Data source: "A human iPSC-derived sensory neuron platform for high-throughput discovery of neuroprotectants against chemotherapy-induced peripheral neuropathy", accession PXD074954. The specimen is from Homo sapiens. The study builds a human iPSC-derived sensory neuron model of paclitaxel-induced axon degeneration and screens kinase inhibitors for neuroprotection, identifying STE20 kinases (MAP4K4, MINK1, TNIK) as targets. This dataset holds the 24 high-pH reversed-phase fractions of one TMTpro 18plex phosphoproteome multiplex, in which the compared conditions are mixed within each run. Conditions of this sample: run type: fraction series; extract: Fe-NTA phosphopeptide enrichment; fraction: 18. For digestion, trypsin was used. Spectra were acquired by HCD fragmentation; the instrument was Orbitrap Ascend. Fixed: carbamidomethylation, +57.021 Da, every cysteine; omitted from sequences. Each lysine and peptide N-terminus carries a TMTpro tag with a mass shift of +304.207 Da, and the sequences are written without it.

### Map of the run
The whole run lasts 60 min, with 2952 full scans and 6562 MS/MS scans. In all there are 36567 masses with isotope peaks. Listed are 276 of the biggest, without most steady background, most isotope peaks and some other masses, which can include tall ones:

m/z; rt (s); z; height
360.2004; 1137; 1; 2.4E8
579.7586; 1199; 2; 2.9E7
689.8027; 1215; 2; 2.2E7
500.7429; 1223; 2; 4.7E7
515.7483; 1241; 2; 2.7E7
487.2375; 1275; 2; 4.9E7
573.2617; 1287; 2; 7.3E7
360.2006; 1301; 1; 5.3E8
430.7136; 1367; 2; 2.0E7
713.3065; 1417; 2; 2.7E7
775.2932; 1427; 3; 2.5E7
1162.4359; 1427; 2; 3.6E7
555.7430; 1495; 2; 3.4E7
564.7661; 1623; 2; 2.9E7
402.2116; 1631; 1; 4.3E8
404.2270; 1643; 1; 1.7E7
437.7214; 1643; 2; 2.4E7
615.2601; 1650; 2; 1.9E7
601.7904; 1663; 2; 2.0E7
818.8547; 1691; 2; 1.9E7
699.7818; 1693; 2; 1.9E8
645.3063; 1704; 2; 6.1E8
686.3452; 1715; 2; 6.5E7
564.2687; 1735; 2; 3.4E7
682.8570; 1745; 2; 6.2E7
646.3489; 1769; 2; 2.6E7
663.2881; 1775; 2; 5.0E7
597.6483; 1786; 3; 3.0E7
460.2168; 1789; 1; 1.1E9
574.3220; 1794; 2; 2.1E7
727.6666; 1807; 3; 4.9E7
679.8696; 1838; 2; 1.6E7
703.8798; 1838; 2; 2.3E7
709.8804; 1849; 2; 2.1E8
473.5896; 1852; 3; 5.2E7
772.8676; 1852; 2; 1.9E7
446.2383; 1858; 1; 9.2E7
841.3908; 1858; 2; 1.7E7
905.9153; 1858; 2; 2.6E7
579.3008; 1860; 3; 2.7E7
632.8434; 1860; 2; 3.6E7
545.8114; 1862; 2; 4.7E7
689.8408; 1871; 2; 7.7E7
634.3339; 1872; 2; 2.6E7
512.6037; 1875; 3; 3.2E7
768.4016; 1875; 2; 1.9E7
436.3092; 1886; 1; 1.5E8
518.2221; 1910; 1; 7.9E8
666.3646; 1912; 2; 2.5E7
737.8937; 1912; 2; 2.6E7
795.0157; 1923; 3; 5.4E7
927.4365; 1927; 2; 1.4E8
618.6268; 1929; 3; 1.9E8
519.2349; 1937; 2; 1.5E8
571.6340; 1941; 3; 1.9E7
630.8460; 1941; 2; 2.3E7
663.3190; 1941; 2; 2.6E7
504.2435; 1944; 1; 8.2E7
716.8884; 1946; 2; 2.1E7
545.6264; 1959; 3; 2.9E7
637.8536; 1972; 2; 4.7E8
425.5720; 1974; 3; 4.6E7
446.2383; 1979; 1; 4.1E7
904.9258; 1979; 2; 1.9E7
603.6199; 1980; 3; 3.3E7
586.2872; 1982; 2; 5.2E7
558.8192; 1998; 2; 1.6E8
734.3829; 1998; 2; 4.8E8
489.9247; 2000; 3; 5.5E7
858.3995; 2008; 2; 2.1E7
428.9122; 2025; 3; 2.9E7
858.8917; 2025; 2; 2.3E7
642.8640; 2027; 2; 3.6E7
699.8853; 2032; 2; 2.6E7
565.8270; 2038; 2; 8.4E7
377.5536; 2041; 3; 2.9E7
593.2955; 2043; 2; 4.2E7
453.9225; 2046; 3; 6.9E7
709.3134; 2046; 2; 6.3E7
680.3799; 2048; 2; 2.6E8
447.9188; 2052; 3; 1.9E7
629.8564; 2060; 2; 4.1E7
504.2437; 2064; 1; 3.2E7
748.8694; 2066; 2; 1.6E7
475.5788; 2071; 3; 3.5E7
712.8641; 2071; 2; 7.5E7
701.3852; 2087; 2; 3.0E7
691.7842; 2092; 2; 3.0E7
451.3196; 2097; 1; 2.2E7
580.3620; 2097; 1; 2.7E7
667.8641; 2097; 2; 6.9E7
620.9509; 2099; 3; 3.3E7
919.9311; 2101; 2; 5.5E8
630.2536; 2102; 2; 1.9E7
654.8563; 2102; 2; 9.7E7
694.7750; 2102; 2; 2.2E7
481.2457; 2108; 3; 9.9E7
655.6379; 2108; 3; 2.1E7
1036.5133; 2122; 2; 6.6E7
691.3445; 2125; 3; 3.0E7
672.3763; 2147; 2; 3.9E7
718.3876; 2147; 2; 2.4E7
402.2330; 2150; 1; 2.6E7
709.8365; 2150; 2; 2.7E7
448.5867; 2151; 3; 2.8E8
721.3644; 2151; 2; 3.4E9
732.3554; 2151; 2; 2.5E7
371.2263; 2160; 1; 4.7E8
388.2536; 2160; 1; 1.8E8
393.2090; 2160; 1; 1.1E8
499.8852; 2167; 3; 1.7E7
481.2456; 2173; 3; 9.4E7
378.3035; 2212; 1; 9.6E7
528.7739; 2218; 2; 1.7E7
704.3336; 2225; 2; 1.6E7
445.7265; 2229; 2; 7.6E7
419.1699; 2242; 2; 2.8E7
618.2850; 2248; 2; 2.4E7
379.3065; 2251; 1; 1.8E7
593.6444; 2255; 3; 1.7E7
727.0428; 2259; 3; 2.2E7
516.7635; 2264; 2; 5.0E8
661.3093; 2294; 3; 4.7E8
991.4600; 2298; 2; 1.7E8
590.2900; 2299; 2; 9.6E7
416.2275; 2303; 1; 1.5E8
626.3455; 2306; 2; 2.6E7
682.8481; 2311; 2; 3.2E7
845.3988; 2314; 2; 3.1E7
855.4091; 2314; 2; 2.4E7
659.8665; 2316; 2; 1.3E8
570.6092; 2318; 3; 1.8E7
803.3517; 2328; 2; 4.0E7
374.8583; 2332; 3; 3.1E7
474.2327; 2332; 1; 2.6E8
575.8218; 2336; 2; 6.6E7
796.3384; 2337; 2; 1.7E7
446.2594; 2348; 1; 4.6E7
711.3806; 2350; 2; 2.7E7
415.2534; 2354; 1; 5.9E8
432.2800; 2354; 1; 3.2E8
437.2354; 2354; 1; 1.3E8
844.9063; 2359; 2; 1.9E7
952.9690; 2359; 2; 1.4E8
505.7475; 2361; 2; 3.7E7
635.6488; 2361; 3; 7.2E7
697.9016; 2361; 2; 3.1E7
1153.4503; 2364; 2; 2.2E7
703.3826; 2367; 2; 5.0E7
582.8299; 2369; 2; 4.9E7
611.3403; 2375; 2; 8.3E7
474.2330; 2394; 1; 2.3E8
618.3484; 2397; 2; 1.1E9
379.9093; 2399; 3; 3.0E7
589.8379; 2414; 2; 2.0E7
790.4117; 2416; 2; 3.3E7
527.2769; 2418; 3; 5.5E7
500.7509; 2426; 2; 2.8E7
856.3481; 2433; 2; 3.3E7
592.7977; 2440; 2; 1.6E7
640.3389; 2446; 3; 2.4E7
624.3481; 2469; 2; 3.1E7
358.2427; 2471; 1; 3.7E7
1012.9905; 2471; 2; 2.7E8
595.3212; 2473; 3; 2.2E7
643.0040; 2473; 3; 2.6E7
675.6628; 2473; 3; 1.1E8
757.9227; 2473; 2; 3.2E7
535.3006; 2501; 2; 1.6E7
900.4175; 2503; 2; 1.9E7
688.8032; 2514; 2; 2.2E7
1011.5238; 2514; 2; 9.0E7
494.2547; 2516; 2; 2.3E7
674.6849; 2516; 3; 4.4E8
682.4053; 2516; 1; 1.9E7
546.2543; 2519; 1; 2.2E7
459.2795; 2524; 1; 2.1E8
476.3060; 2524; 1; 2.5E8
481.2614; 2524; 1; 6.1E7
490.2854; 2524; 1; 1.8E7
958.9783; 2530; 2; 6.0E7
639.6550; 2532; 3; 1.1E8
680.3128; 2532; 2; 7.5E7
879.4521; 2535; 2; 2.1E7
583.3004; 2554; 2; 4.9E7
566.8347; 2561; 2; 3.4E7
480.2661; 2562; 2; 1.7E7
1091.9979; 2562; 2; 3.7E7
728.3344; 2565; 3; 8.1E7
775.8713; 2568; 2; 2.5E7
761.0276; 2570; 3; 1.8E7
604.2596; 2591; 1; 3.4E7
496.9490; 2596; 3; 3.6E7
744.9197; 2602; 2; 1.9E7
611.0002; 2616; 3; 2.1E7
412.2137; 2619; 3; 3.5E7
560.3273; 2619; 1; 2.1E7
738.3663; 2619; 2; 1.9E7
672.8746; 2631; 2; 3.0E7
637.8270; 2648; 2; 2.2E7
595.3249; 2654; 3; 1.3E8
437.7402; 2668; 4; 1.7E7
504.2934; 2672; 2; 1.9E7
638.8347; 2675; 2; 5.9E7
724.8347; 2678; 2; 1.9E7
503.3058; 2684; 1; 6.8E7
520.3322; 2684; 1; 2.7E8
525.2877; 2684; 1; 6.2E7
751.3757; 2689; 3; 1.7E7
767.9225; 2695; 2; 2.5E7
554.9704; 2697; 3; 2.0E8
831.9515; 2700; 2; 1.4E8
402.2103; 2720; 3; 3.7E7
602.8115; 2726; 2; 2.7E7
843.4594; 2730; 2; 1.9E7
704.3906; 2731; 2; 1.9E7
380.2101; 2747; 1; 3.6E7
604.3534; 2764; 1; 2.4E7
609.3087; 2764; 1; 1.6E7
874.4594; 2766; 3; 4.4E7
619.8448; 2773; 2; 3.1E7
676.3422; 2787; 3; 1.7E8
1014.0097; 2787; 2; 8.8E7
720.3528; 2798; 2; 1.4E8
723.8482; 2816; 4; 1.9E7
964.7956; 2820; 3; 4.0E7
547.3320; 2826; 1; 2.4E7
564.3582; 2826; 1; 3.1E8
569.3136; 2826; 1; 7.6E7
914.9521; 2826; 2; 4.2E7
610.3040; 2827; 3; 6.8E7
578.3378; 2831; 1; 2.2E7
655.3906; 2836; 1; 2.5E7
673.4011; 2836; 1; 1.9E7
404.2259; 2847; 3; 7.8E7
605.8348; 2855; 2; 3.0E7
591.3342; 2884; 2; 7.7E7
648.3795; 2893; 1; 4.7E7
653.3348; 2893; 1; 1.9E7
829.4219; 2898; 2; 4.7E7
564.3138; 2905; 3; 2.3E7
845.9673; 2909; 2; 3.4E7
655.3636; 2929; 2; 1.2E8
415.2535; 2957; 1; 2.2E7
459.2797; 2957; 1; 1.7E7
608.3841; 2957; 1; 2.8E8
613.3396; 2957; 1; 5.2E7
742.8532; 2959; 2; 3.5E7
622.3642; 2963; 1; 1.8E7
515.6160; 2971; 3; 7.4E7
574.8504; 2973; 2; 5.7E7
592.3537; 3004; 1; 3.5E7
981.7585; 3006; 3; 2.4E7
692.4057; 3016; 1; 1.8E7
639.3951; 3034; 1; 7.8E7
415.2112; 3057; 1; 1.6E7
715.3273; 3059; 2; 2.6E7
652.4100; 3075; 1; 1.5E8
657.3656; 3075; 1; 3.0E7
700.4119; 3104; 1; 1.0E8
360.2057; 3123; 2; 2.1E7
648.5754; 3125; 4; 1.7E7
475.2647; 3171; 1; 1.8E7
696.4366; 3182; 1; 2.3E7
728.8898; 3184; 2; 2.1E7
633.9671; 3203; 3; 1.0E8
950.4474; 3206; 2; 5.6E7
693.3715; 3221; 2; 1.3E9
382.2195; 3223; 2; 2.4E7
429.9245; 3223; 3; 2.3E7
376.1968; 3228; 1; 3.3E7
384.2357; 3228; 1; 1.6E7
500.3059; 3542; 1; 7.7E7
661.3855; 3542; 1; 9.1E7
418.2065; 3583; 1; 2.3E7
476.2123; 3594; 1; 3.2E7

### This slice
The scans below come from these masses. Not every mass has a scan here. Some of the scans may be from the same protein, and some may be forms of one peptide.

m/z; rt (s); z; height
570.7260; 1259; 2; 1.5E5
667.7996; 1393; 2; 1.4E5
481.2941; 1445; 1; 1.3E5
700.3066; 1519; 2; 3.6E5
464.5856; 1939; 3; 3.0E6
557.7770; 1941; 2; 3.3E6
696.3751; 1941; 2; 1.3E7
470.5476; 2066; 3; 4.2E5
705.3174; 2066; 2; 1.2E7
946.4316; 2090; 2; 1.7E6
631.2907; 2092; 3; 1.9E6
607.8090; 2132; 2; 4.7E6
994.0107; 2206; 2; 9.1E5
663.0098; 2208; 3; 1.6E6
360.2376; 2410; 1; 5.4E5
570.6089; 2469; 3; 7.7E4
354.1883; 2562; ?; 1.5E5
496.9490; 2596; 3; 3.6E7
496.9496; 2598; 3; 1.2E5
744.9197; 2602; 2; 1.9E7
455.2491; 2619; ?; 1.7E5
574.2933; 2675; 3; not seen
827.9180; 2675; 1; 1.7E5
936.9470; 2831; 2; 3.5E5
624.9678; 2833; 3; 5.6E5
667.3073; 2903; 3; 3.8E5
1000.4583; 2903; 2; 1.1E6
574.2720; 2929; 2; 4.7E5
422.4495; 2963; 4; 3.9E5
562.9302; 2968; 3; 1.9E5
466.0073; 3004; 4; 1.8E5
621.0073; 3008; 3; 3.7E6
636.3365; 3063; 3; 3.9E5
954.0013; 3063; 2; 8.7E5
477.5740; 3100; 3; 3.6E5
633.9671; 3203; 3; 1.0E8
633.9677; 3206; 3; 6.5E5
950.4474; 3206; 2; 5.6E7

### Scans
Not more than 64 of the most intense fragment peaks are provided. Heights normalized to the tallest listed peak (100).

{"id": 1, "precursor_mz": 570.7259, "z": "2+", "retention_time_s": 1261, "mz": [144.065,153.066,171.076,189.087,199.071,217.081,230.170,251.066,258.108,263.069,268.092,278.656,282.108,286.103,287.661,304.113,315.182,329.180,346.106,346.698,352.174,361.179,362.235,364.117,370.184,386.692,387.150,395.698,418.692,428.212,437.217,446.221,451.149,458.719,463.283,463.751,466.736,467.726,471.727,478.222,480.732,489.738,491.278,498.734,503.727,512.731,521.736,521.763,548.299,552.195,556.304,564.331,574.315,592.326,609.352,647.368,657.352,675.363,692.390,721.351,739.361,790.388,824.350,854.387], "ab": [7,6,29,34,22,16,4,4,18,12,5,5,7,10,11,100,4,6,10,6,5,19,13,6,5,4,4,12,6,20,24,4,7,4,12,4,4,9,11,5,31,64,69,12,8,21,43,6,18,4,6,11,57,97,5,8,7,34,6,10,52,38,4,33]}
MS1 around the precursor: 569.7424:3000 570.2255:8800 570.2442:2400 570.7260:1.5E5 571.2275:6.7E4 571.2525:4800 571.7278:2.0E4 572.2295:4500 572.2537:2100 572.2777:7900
Best hit: GETM[+15.9949]DTS[+79.9663] (prob. 50%); GETM[+15.9949]DT[+79.9663]S (prob. 45%)
The peaks do not settle the modification site.
From: RuvB-like 2 (RUVBL2, Q9Y230)
Peak identities for the leading candidate:
362.235  b1
491.278  b2
592.326  b3
739.361  b4
854.387  b5
189.087  y2-H3PO4
304.113  y3-H3PO4
451.149  y4-H3PO4
552.195  y5-H3PO4
574.315  b3-H2O
675.363  b4-CH4SO
721.351  b4-H2O
790.388  b5-CH4SO
463.283  a2
564.331  a3
521.736  prec-H3PO4^2+
199.071  int DT-H2O
217.081  int DT
263.069  int M[+15.9949]D
346.106  int TM[+15.9949]D-H2O
364.117  int TM[+15.9949]D

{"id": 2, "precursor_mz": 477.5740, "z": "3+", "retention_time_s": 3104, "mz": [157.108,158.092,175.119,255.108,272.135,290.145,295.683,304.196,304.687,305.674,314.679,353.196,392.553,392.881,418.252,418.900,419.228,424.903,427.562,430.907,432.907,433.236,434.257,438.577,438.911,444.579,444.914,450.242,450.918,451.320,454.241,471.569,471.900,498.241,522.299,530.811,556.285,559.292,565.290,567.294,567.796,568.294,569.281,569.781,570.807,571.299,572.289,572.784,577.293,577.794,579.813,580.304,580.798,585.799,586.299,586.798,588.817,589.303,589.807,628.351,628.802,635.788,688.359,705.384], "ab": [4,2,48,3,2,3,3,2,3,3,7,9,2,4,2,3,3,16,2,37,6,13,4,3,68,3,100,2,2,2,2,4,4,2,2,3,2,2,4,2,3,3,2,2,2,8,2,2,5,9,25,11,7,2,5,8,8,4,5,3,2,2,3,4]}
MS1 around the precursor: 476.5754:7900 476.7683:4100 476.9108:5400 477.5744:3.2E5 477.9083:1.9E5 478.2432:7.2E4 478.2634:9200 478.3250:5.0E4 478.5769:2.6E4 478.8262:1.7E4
Best hit: ERDLS[+79.9663]RDR (prob. 95%)
From: Tight junction protein 2 (TJP2, Q9UDY2)
Peak identities:
175.119  y1
290.145  y2
434.257  b1
295.683  b2^2+
705.384  b3
353.196  b3^2+
628.802  b7^2+
157.108  y1-H2O
158.092  y1-NH3
272.135  y2-H2O
628.351  y5-H3PO4
314.679  y5-H3PO4^2+
450.242  y7-H3PO4^2+
688.359  b3-NH3
522.299  b6-H3PO4^2+
579.813  b7-H3PO4^2+
444.914  prec-H3PO4^3+
471.569  prec-H2O^3+
471.900  prec-NH3^3+

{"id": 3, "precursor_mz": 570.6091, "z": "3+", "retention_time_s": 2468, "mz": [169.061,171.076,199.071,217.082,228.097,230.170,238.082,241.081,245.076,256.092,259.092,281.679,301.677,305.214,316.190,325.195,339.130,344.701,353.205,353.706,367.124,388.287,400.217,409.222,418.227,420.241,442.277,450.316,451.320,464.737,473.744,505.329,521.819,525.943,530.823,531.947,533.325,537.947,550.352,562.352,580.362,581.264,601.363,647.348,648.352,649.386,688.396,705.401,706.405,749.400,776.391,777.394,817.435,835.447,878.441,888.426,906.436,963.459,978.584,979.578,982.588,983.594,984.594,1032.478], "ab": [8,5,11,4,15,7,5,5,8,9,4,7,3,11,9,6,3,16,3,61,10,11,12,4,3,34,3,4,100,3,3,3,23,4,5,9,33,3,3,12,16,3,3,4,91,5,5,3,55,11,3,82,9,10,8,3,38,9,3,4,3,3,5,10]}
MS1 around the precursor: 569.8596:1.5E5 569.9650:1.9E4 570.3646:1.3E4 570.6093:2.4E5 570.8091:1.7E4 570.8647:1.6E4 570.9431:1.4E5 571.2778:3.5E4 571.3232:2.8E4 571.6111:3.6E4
Best hit: DLDEEGS[+79.9663]EK (prob. 99%)
From: 17S U2 SnRNP complex component HTATSF1 (HTATSF1, O43719)
Peak identities:
451.320  y1
580.362  y2
420.241  b1
533.325  b2
648.352  b3
777.394  b4
906.436  b5
963.459  b6
562.352  y2-H2O
281.679  y2-H2O^2+
649.386  y3-H3PO4
325.195  y3-H3PO4^2+
706.405  y4-H3PO4
353.706  y4-H3PO4^2+
835.447  y5-H3PO4
418.227  y5-H3PO4^2+
888.426  b5-H2O
1032.478  b7-H3PO4
505.329  a2
749.400  a4
878.441  a5
537.947  prec-H3PO4^3+
217.082  int DE-CO
241.081  int EE-H2O
245.076  int DE
259.092  int EE
305.214  tag ion

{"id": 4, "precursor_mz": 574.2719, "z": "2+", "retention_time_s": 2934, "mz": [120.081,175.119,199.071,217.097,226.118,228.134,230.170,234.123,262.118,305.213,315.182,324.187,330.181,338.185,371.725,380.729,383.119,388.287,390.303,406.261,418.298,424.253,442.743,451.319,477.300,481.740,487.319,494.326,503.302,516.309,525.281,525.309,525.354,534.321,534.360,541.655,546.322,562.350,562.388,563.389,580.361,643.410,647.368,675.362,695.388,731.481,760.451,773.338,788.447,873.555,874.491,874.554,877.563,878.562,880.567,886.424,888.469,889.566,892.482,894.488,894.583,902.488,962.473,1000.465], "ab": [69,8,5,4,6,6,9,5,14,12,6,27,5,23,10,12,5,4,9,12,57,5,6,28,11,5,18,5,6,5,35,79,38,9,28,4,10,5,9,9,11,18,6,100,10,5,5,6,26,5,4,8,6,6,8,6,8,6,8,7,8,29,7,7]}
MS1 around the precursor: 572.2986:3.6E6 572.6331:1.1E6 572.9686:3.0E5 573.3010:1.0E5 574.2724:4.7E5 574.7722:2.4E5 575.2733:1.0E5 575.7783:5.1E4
Best hit: no confident match

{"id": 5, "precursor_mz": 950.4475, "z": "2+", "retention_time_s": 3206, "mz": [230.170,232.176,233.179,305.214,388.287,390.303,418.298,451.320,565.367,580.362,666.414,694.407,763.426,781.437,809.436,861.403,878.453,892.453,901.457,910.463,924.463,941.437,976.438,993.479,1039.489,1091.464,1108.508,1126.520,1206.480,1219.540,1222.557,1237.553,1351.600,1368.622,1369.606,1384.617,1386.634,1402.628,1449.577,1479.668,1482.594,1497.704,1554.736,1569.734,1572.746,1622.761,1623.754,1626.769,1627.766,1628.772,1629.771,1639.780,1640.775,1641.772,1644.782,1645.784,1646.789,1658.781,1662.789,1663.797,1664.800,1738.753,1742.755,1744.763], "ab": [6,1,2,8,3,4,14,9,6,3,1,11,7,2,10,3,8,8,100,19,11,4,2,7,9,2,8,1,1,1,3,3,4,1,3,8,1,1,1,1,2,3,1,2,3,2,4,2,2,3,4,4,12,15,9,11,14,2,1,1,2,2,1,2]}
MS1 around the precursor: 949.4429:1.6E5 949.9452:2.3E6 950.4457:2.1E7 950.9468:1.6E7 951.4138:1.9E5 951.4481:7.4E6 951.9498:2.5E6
Best hit: LFEDDDS[+79.9663]NEK (prob. 99%)
From: 17S U2 SnRNP complex component HTATSF1 (HTATSF1, O43719)
Peak identities:
451.320  y1
580.362  y2
861.403  y4
976.438  y5
1091.464  y6
1482.594  y9
418.298  b1
565.367  b2
694.407  b3
809.436  b4
924.463  b5
1039.489  b6
1206.480  b7
1449.577  b9
763.426  y4-H3PO4
878.453  y5-H3PO4
993.479  y6-H3PO4
1237.553  y8-H3PO4
1384.617  y9-H3PO4
1108.508  b7-H3PO4
1222.557  b8-H3PO4
1351.600  b9-H3PO4
390.303  a1
666.414  a3
781.437  a4
901.457  prec-H3PO4^2+
941.437  prec-H2O^2+
305.214  tag ion

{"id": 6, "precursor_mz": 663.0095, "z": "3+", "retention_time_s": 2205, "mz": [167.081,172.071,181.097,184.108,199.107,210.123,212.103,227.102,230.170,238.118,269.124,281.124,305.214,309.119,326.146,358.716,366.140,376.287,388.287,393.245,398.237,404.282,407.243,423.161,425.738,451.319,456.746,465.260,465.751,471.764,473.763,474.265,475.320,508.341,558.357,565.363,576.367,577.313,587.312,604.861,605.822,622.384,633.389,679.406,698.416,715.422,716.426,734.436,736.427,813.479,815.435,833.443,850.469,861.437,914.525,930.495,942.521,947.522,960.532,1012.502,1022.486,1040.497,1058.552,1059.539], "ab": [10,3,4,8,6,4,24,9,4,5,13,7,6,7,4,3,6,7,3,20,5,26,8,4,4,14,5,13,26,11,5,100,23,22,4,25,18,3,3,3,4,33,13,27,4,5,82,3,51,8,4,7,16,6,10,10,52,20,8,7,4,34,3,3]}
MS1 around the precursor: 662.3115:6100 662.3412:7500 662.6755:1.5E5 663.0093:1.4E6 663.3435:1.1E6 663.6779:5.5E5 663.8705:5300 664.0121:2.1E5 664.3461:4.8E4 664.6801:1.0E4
Best hit: VATGT[+79.9663]PEPNGGGGGK (prob. 99%)
From: Solute carrier family 22 member 17 (SLC22A17, Q8WUG5)
Peak identities:
451.319  y1
508.341  y2
565.363  y3
622.384  y4
679.406  y5
736.427  y6
850.469  y7
425.738  y7^2+
947.522  y8
474.265  y8^2+
587.312  y10^2+
404.282  b1
475.320  b2
576.367  b3
633.389  b4
1040.497  b7
833.443  y7-NH3
930.495  y8-NH3
465.751  y8-NH3^2+
1058.552  y9-H2O
1059.539  y9-NH3
558.357  b3-H2O
716.426  b5-H3PO4
813.479  b6-H3PO4
942.521  b7-H3PO4
1022.486  b7-H2O
376.287  a1
1012.502  a7
172.071  int NG
184.108  int PN-CO
199.107  int PE-CO
212.103  int PN
227.102  int PE
269.124  int PNG
326.146  int PNGG
305.214  tag ion

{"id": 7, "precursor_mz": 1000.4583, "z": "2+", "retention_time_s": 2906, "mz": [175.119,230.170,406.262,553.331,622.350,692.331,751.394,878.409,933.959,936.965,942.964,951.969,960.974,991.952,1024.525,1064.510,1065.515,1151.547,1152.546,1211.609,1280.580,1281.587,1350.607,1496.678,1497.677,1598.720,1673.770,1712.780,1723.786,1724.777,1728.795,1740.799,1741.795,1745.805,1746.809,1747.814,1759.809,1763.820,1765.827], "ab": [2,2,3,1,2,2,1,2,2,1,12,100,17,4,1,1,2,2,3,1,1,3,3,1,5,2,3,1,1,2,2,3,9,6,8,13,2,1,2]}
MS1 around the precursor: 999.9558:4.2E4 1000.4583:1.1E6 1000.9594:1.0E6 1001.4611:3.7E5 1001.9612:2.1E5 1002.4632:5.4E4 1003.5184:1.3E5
Best hit: TFS[+79.9663]ESSVWSQQSSR (prob. 90%)
From: ATP-binding cassette sub-family C member 4 (ABCC4, O15439)
Peak identities:
175.119  y1
692.331  y6
878.409  y7
1064.510  y9
1151.547  y10
1280.580  y11
406.262  b1
553.331  b2
1496.678  y13-H3PO4
622.350  b3-H3PO4
751.394  b4-H3PO4
1024.525  b7-H3PO4
991.952  prec-NH3^2+
1065.515  y9 isotope

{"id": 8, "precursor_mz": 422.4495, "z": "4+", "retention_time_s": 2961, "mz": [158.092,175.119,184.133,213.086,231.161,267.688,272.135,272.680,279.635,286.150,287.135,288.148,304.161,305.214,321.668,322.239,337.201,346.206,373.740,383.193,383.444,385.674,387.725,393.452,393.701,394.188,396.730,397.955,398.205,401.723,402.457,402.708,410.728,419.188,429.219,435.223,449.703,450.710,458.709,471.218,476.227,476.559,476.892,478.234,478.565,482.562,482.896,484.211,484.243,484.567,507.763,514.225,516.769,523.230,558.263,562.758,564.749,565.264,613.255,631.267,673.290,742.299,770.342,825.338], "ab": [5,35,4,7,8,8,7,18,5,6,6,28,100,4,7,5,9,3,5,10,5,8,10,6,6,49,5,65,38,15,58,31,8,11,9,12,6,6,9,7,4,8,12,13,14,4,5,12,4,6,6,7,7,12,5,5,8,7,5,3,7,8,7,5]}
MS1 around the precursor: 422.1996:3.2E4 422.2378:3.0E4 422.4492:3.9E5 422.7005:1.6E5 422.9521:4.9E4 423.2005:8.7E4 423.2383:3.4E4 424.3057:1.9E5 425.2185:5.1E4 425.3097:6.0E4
Best hit: RT[+79.9663]EEPDRDER (prob. 99%)
From: Luc7-like protein 3 (LUC7L3, O95232)
Peak identities:
175.119  y1
304.161  y2
419.188  y3
288.148  y4^2+
394.188  y6^2+
458.709  y7^2+
523.230  y8^2+
231.161  b1^2+
321.668  b2^2+
450.710  b4^2+
158.092  y1-NH3
286.150  y2-H2O
287.135  y2-NH3
558.263  y4-NH3
279.635  y4-NH3^2+
673.290  y5-NH3
770.342  y6-NH3
385.674  y6-NH3^2+
449.703  y7-H2O^2+
514.225  y8-H2O^2+
564.749  y9-H3PO4^2+
272.680  b2-H3PO4^2+
337.201  b3-H3PO4^2+
401.723  b4-H3PO4^2+
507.763  b6-H3PO4^2+
397.955  prec-H3PO4^4+
213.086  int PD
272.135  int DR
484.211  int PDRD
613.255  int PDRDE
305.214  tag ion
398.205  prec-H3PO4^4+ isotope

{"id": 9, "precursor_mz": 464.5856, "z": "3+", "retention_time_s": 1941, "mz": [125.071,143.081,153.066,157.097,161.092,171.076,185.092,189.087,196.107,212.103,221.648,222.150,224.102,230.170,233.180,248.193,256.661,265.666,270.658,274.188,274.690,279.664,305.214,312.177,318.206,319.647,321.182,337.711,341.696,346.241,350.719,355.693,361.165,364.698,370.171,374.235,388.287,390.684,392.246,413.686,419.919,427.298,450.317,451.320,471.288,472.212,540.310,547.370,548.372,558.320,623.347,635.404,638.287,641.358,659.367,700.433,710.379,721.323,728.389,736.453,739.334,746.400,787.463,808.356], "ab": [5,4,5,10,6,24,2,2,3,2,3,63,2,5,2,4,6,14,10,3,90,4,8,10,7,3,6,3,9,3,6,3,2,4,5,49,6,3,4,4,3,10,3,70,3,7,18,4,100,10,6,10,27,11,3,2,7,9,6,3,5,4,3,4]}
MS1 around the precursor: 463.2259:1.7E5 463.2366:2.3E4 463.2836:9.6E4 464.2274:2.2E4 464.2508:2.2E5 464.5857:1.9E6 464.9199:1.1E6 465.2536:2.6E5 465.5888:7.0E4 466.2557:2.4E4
Best hit: S[+79.9663]PSTSPK (prob. 99%)
From: Transmembrane protein 209 (TMEM209, Q96SK2)
Peak identities:
451.320  y1
548.372  y2
274.690  y2^2+
635.404  y3
318.206  y3^2+
736.453  y4
472.212  b1
471.288  b2-H3PO4
558.320  b3-H3PO4
638.287  b3-H2O
659.367  b4-H3PO4
739.334  b4-H2O
746.400  b5-H3PO4
157.097  int PS-CO
161.092  int ST-CO
171.076  int ST-H2O
185.092  int PS
189.087  int ST
305.214  tag ion

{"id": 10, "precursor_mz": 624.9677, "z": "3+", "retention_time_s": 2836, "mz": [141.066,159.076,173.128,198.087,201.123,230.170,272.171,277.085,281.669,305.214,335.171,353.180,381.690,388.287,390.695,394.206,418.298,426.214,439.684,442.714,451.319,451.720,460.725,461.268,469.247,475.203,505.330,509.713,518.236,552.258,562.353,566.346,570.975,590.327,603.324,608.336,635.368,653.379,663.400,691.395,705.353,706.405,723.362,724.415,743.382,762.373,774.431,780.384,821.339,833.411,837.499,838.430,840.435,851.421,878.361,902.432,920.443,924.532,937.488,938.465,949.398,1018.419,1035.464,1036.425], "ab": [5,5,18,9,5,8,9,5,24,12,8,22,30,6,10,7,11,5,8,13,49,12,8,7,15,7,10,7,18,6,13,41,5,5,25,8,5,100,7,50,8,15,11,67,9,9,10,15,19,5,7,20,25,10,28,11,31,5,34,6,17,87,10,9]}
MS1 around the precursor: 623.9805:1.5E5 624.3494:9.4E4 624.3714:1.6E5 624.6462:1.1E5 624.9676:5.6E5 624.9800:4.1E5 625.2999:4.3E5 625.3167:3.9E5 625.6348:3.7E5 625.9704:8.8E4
Best hit: LSGEM[+15.9949]PPAS[+79.9663]PSFPR (prob. 98%)
From: Lethal(3)malignant brain tumor-like protein 3 (L3MBTL3, Q96JM7)
Peak identities:
272.171  y2
603.324  y5
1035.464  y9
518.236  y9^2+
418.298  b1
505.330  b2
562.353  b3
691.395  b4
838.430  b5
743.382  y7-H3PO4
840.435  y8-H3PO4
937.488  y9-H3PO4
469.247  y9-H3PO4^2+
774.431  b5-CH4SO
663.400  a4
305.214  tag ion

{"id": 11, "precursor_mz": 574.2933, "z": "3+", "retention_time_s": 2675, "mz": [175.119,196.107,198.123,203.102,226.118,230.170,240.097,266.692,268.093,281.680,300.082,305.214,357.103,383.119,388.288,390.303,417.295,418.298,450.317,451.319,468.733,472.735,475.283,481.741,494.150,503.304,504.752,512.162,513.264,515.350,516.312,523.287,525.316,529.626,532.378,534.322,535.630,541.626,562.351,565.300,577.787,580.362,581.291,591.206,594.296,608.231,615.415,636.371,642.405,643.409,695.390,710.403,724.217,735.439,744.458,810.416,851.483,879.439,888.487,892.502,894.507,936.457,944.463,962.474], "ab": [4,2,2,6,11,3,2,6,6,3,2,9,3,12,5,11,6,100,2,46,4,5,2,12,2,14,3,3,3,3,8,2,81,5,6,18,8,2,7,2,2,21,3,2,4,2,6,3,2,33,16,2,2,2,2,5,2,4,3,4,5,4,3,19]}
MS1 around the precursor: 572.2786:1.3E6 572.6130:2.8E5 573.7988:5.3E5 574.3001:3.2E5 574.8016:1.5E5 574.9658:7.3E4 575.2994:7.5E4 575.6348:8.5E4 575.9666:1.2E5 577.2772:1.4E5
Best hit: LPQTS[+79.9663]DDEK (prob. 95%)
From: SRA stem-loop-interacting RNA-binding protein, mitochondrial (SLIRP, Q9GZT3)
Peak identities:
451.319  y1
580.362  y2
695.390  y3
810.416  y4
418.298  b1
515.350  b2
643.409  b3
744.458  b4
562.351  y2-H2O
281.680  y2-H2O^2+
879.439  y5-H3PO4
390.303  a1
615.415  a3
198.123  int PQ-CO
226.118  int PQ
724.217  int PQTS[+79.9663]DD
305.214  tag ion

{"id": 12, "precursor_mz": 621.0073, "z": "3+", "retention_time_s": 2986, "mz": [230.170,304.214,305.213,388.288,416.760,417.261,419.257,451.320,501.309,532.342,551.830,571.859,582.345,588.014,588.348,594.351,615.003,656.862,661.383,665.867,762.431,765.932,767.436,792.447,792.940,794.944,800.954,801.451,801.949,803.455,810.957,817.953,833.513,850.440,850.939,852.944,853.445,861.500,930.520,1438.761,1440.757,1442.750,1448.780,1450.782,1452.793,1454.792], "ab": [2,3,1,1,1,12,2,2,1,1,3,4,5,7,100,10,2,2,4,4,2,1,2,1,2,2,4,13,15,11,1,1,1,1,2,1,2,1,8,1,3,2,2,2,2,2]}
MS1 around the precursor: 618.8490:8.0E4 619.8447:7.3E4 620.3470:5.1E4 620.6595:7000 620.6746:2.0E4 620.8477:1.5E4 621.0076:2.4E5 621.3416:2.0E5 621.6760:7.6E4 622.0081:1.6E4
Best hit: NLETVS[+79.9663]PERK (prob. 99%)
From: Nuclear protein MDM1 (MDM1, Q8TC05)
Peak identities:
451.320  y1
304.214  y2^2+
833.513  y4
417.261  y4^2+
1442.750  y9
419.257  b1
532.342  b2
661.383  b3
762.431  b4
861.500  b5
501.309  y6-H3PO4^2+
551.830  y7-H3PO4^2+
930.520  b6-H3PO4
656.862  b9-H3PO4^2+
588.348  prec-H3PO4^3+
615.003  prec-H2O^3+
305.213  tag ion

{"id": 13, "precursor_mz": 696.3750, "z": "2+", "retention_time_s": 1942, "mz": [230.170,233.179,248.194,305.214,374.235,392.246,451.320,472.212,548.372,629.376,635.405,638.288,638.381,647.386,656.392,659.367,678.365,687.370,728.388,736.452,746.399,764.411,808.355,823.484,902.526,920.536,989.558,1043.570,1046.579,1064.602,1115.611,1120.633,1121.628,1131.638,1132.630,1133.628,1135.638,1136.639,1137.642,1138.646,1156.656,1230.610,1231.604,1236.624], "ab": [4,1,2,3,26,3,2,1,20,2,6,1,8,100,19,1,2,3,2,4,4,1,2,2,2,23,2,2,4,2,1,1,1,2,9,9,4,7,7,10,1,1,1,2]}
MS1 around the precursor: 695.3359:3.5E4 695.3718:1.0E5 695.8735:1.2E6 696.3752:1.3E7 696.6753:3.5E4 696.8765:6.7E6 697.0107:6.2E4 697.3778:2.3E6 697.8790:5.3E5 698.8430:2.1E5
Same neutral mass as scan 9, in a different charge state and at about the same time. Shared peaks include scan 9's b1, y1, y2, y3 and y4.
Best hit: S[+79.9663]PSTSPK (prob. 99%)
From: Transmembrane protein 209 (TMEM209, Q96SK2)
Peak identities:
451.320  y1
548.372  y2
635.405  y3
736.452  y4
823.484  y5
920.536  y6
472.212  b1
902.526  y6-H2O
638.288  b3-H2O
659.367  b4-H3PO4
746.399  b5-H3PO4
647.386  prec-H3PO4^2+
687.370  prec-H2O^2+
305.214  tag ion

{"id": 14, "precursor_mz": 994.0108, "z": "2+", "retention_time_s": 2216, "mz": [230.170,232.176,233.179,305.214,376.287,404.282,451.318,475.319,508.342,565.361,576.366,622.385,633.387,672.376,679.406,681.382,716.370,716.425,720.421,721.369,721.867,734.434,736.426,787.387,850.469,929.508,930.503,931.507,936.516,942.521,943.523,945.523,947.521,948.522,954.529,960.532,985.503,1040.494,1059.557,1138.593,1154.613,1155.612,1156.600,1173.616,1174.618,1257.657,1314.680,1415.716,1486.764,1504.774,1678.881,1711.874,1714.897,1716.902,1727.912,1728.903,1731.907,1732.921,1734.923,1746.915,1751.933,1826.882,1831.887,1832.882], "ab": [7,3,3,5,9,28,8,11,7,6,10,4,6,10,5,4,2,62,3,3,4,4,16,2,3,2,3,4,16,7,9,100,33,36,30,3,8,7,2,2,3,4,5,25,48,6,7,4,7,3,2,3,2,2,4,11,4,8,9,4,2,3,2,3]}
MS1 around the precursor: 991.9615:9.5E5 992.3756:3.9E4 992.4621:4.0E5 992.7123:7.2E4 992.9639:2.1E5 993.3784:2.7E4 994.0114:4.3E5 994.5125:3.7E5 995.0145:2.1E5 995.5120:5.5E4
Same neutral mass as scan 6, in a different charge state and at about the same time. Recurring here: that scan's y1, y2, y3, y4, y5, y6, y7 and y8.
Best hit: VATGT[+79.9663]PEPNGGGGGK (prob. 99%)
From: Solute carrier family 22 member 17 (SLC22A17, Q8WUG5)
Peak identities:
451.318  y1
508.342  y2
565.361  y3
622.385  y4
679.406  y5
736.426  y6
850.469  y7
947.521  y8
1173.616  y10
404.282  b1
475.319  b2
576.366  b3
633.387  b4
1040.494  b7
930.503  y8-NH3
1155.612  y10-H2O
1156.600  y10-NH3
716.425  b5-H3PO4
942.521  b7-H3PO4
376.287  a1
985.503  prec-NH3^2+
305.214  tag ion
948.522  y8 isotope

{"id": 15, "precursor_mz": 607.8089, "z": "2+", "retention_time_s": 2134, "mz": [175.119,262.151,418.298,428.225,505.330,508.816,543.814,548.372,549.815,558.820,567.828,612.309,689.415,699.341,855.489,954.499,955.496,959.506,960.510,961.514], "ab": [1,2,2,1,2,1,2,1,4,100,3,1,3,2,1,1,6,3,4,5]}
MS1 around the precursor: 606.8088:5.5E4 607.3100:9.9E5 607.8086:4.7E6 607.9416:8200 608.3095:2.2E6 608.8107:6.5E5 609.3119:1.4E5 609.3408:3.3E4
Best hit: LSPSPS[+79.9663]SR (prob. 90%)
From: Lamin-B1 (LMNB1, P20700) (or a close relative)
Peak identities:
175.119  y1
262.151  y2
418.298  b1
505.330  b2
689.415  b4
428.225  y4-H3PO4
612.309  y6-H3PO4
699.341  y7-H3PO4
855.489  b6-H3PO4
558.820  prec-H3PO4^2+

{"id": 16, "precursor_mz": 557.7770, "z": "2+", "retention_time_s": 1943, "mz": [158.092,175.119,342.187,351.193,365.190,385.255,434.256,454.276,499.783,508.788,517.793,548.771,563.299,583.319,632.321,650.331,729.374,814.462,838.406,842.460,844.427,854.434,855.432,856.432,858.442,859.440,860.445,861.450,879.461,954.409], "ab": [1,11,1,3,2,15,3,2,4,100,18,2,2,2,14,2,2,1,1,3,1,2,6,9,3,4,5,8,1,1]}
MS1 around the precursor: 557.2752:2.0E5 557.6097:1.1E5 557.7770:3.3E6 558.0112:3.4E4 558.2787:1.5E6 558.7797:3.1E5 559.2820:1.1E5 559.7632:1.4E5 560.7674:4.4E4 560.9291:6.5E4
Best hit: no reliable match

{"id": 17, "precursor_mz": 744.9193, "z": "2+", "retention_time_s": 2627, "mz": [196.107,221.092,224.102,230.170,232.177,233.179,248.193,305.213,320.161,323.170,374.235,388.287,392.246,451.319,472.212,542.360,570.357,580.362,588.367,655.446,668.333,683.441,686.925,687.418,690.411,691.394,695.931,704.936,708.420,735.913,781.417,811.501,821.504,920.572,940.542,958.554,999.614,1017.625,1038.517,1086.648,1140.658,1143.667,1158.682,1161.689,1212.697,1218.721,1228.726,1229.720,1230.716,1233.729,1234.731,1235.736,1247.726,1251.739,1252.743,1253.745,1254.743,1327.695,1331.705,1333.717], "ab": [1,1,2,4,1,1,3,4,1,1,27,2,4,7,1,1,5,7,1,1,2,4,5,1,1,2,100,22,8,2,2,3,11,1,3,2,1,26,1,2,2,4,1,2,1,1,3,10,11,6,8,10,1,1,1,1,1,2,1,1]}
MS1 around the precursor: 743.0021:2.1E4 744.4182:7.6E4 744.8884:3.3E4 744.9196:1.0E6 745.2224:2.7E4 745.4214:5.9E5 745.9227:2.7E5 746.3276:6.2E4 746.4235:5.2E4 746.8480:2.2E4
Best hit: S[+79.9663]PVLQEK (prob. 99%)
From: Zinc finger protein 316 (ZNF316, A6NFI3)
Peak identities:
451.319  y1
580.362  y2
708.420  y3
821.504  y4
920.572  y5
1017.625  y6
472.212  b1
668.333  b3
781.417  b4
1038.517  b6
690.411  y3-H2O
691.394  y3-NH3
999.614  y6-H2O
570.357  b3-H3PO4
683.441  b4-H3PO4
811.501  b5-H3PO4
940.542  b6-H3PO4
695.931  prec-H3PO4^2+
735.913  prec-H2O^2+
305.213  tag ion

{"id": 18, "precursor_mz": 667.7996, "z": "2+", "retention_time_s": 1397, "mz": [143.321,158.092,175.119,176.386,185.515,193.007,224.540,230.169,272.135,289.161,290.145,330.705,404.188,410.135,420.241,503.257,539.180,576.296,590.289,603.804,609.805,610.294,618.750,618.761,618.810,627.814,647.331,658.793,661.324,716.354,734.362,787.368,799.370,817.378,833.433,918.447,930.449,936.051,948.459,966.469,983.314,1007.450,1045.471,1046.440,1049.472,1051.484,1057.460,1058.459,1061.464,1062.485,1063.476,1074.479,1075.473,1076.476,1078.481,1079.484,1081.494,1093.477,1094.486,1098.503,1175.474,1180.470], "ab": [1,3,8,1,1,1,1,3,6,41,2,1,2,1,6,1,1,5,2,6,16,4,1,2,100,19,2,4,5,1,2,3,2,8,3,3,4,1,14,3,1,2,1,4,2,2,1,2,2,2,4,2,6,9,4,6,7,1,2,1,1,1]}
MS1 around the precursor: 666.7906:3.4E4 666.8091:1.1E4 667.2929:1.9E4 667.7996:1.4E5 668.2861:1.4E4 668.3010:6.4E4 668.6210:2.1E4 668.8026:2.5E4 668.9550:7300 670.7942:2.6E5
Best hit: DSS[+79.9663]ASVDNR (prob. 65%); DS[+79.9663]SASVDNR (prob. 30%)
The peaks do not settle the modification site.
From: Ubiquitin carboxyl-terminal hydrolase 47 (USP47, Q96K76)
Peak identities for the leading candidate:
175.119  y1
289.161  y2
404.188  y3
503.257  y4
590.289  y5
661.324  y6
420.241  b1
1046.440  b7
158.092  y1-NH3
272.135  y2-NH3
817.378  y8-H3PO4
576.296  b3-H3PO4
647.331  b4-H3PO4
734.362  b5-H3PO4
833.433  b6-H3PO4
948.459  b7-H3PO4
618.810  prec-H3PO4^2+
658.793  prec-H2O^2+

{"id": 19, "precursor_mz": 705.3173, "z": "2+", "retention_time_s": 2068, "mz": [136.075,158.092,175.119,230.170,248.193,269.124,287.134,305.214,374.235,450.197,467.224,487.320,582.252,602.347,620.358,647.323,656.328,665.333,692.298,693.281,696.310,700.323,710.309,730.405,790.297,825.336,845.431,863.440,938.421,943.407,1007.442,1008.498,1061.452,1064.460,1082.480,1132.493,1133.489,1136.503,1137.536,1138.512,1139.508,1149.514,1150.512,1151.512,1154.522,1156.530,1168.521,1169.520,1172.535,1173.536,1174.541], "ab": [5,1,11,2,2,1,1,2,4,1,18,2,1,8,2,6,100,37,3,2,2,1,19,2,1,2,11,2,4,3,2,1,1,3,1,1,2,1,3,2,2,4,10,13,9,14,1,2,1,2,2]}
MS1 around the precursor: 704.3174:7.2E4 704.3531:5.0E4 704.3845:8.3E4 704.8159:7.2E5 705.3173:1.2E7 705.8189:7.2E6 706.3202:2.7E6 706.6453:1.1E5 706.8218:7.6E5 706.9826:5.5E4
Best hit: S[+79.9663]IDQDYER (prob. 99%)
From: Tight junction protein 2 (TJP2, Q9UDY2)
Peak identities:
175.119  y1
467.224  y3
582.252  y4
710.309  y5
825.336  y6
938.421  y7
700.323  b3
943.407  b5
158.092  y1-NH3
287.134  y2-NH3
450.197  y3-NH3
692.298  y5-H2O
693.281  y5-NH3
487.320  b2-H3PO4
602.347  b3-H3PO4
730.405  b4-H3PO4
845.431  b5-H3PO4
1008.498  b6-H3PO4
1137.536  b7-H3PO4
656.328  prec-H3PO4^2+
696.310  prec-H2O^2+
136.075  imm(Y)
305.214  tag ion

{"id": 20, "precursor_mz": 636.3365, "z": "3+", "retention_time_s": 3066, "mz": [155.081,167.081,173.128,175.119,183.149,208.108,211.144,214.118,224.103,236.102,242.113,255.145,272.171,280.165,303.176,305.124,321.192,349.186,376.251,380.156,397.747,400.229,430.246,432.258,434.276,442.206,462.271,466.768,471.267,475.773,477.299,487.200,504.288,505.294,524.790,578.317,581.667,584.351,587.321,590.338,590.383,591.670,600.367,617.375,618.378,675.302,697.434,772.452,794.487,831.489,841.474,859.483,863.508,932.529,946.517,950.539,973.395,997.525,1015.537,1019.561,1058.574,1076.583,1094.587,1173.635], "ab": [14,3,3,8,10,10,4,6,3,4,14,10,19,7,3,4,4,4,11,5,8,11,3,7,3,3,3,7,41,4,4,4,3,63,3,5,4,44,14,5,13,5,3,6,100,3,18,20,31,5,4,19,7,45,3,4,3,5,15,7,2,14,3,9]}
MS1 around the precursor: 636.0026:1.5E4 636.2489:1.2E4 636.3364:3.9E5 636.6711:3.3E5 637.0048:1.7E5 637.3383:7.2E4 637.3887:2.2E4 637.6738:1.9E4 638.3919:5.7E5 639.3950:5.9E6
Best hit: AELPGSSS[+79.9663]PLLAQPR (prob. 99%)
From: Rho GTPase-activating protein 39 (ARHGAP39, Q9C0H5)
Peak identities:
175.119  y1
272.171  y2
400.229  y3
471.267  y4
584.351  y5
697.434  y6
794.487  y7
397.747  y7^2+
376.251  b1
505.294  b2
618.378  b3
772.452  b5
859.483  b6
946.517  b7
255.145  y2-NH3
863.508  y8-H3PO4
432.258  y8-H3PO4^2+
950.539  y9-H3PO4
475.773  y9-H3PO4^2+
1094.587  y11-H3PO4
600.367  b3-H2O
841.474  b6-H2O
1015.537  b8-H3PO4
477.299  a2
590.383  a3
831.489  a6
155.081  int PG
183.149  int LP-CO
211.144  int LP
224.103  int PGS-H2O
242.113  int PGS

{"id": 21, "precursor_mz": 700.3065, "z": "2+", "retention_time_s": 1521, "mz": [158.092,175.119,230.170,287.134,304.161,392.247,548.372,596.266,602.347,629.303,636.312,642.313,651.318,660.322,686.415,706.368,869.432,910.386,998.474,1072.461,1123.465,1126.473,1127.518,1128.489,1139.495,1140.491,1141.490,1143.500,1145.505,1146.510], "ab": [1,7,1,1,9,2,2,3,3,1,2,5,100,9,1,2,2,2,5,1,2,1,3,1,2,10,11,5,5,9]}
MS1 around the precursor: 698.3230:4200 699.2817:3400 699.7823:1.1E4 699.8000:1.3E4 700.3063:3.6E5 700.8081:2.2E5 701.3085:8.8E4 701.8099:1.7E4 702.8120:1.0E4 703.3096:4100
Best hit: SSTGS[+79.9663]YEER (prob. 40%); SS[+79.9663]TGSYEER (prob. 35%); SST[+79.9663]GSYEER (prob. 20%)
The peaks do not settle the modification site.
From: Fasciculation and elongation protein zeta-2 (FEZ2, Q9UHY8)
Peak identities for the leading candidate:
175.119  y1
304.161  y2
596.266  y4
392.247  b1
158.092  y1-NH3
287.134  y2-NH3
910.386  y8-H3PO4
706.368  b5-H3PO4
869.432  b6-H3PO4
998.474  b7-H3PO4
1127.518  b8-H3PO4
651.318  prec-H3PO4^2+

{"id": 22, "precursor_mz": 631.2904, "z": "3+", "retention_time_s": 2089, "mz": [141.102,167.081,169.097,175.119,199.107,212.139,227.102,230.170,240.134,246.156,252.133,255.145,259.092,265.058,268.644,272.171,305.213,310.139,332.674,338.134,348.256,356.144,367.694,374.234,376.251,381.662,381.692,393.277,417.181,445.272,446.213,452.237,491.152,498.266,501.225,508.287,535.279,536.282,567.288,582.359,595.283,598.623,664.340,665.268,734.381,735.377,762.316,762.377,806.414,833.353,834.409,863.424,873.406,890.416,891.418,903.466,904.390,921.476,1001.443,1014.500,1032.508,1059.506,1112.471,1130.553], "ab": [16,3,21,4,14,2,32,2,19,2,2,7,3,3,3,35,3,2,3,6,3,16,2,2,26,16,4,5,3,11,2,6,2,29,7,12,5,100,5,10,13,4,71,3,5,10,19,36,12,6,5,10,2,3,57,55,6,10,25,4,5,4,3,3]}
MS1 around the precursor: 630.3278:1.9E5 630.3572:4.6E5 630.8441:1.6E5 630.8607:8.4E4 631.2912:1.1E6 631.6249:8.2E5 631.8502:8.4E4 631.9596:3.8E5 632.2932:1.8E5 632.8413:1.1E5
Best hit: ACPEEPAAPS[+79.9663]PEPR (prob. 99%)
From: Kelch repeat and BTB domain-containing protein 11 (KBTBD11, O94819)
Peak identities:
175.119  y1
272.171  y2
498.266  y4
665.268  y5
762.316  y6
381.662  y6^2+
833.353  y7
417.181  y7^2+
904.390  y8
1001.443  y9
501.225  y9^2+
376.251  b1
536.282  b2
762.377  b4
891.418  b5
1059.506  b7
1130.553  b8
255.145  y2-NH3
567.288  y5-H3PO4
664.340  y6-H3PO4
332.674  y6-H3PO4^2+
735.377  y7-H3PO4
806.414  y8-H3PO4
903.466  y9-H3PO4
452.237  y9-H3PO4^2+
1032.508  y10-H3PO4
1112.471  y10-H2O
873.406  b5-H2O
348.256  a1
508.287  a2
734.381  a4
863.424  a5
141.102  int PA-CO
169.097  int PA
199.107  int PE-CO
227.102  int PE
240.134  int PAA
259.092  int EE
265.058  int PS[+79.9663]
338.134  int PEE-H2O
356.144  int PEE
491.152  int PS[+79.9663]PE
305.213  tag ion

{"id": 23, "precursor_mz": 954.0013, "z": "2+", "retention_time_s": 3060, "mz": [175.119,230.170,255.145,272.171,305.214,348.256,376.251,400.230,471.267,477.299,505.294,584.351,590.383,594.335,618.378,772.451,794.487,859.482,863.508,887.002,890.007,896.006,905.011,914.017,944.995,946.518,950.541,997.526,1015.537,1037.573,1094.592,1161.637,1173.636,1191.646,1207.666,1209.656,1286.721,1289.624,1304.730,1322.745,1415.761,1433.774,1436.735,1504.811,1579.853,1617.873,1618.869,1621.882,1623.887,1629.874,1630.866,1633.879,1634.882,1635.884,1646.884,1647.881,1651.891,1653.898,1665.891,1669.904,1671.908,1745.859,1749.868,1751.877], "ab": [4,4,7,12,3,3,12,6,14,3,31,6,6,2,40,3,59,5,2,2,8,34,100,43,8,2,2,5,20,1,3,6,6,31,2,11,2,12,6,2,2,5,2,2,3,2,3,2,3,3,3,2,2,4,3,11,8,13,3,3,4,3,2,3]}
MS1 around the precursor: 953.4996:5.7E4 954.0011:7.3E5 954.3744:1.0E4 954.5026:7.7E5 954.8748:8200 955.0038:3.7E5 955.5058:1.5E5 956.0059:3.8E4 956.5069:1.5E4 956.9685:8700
Same neutral mass as scan 20, at another charge and at about the same time. Shared peaks include scan 20's b6, b7, y1, y2, y3, y4, y5 and y7.
Best hit: AELPGSSS[+79.9663]PLLAQPR (prob. 99%)
From: Rho GTPase-activating protein 39 (ARHGAP39, Q9C0H5)
Peak identities:
175.119  y1
272.171  y2
400.230  y3
471.267  y4
584.351  y5
794.487  y7
1289.624  y12
376.251  b1
505.294  b2
618.378  b3
772.451  b5
859.482  b6
946.518  b7
1436.735  b11
255.145  y2-NH3
863.508  y8-H3PO4
950.541  y9-H3PO4
1037.573  y10-H3PO4
1094.592  y11-H3PO4
1191.646  y12-H3PO4
1304.730  y13-H3PO4
1433.774  y14-H3PO4
1015.537  b8-H3PO4
348.256  a1
477.299  a2
590.383  a3
905.011  prec-H3PO4^2+
944.995  prec-H2O^2+
305.214  tag ion

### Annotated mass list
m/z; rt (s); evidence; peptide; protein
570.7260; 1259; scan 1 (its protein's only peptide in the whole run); GETM[+15.9949]DTS[+79.9663] (site uncertain); RUVBL2 (rests on one peptide)
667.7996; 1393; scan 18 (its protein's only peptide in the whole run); DSS[+79.9663]ASVDNR (site uncertain); USP47 (rests on one peptide)
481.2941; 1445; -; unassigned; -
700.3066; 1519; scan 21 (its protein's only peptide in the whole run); SSTGS[+79.9663]YEER (site uncertain); FEZ2 (rests on one peptide)
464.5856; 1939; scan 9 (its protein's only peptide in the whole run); S[+79.9663]PSTSPK; TMEM209 (rests on one peptide)
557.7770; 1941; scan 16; unassigned; -
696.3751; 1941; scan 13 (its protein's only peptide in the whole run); S[+79.9663]PSTSPK; TMEM209 (rests on one peptide)
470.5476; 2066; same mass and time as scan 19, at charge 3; S[+79.9663]IDQDYER; TJP2
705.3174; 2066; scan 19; S[+79.9663]IDQDYER; TJP2
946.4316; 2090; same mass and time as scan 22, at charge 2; ACPEEPAAPS[+79.9663]PEPR; KBTBD11
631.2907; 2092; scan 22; ACPEEPAAPS[+79.9663]PEPR; KBTBD11
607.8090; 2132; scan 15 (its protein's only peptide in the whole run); LSPSPS[+79.9663]SR; LMNB1 (or a close relative) (rests on one peptide)
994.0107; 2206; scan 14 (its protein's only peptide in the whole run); VATGT[+79.9663]PEPNGGGGGK; SLC22A17 (rests on one peptide)
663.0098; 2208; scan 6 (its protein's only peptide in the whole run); VATGT[+79.9663]PEPNGGGGGK; SLC22A17 (rests on one peptide)
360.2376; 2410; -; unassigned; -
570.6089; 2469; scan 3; DLDEEGS[+79.9663]EK; HTATSF1
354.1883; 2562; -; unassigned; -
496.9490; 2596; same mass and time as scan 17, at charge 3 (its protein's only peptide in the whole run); S[+79.9663]PVLQEK; ZNF316 (rests on one peptide)
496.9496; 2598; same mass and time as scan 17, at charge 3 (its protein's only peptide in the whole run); S[+79.9663]PVLQEK; ZNF316 (rests on one peptide)
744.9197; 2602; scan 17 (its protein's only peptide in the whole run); S[+79.9663]PVLQEK; ZNF316 (rests on one peptide)
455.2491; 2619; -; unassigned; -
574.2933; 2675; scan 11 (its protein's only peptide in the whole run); LPQTS[+79.9663]DDEK; SLIRP (rests on one peptide)
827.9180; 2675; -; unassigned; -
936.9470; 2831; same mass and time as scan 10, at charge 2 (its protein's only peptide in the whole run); LSGEM[+15.9949]PPAS[+79.9663]PSFPR; L3MBTL3 (rests on one peptide)
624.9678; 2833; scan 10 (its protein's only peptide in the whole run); LSGEM[+15.9949]PPAS[+79.9663]PSFPR; L3MBTL3 (rests on one peptide)
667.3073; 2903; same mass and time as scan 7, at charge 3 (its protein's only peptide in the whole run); TFS[+79.9663]ESSVWSQQSSR; ABCC4 (rests on one peptide)
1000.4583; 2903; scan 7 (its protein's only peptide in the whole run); TFS[+79.9663]ESSVWSQQSSR; ABCC4 (rests on one peptide)
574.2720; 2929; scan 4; unassigned; -
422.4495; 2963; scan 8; RT[+79.9663]EEPDRDER; LUC7L3
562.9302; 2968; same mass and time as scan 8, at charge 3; RT[+79.9663]EEPDRDER; LUC7L3
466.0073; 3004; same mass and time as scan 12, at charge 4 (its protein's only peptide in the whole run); NLETVS[+79.9663]PERK; MDM1 (rests on one peptide)
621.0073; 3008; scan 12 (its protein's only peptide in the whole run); NLETVS[+79.9663]PERK; MDM1 (rests on one peptide)
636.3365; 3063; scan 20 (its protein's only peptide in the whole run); AELPGSSS[+79.9663]PLLAQPR; ARHGAP39 (rests on one peptide)
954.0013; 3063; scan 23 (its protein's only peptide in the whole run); AELPGSSS[+79.9663]PLLAQPR; ARHGAP39 (rests on one peptide)
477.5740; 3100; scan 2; ERDLS[+79.9663]RDR; TJP2
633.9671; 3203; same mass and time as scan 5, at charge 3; LFEDDDS[+79.9663]NEK; HTATSF1
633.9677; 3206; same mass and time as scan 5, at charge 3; LFEDDDS[+79.9663]NEK; HTATSF1
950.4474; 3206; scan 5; LFEDDDS[+79.9663]NEK; HTATSF1

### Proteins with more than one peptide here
- Scans 2 and 19: 2 peptides of Tight junction protein 2 (TJP2, Q9UDY2). These scans cover residues 188-195 and 244-251 of its 1190 residues.
- Scans 3 and 5: 2 peptides of 17S U2 SnRNP complex component HTATSF1 (HTATSF1, O43719). These scans cover residues 573-581 and 696-705 of its 755 residues.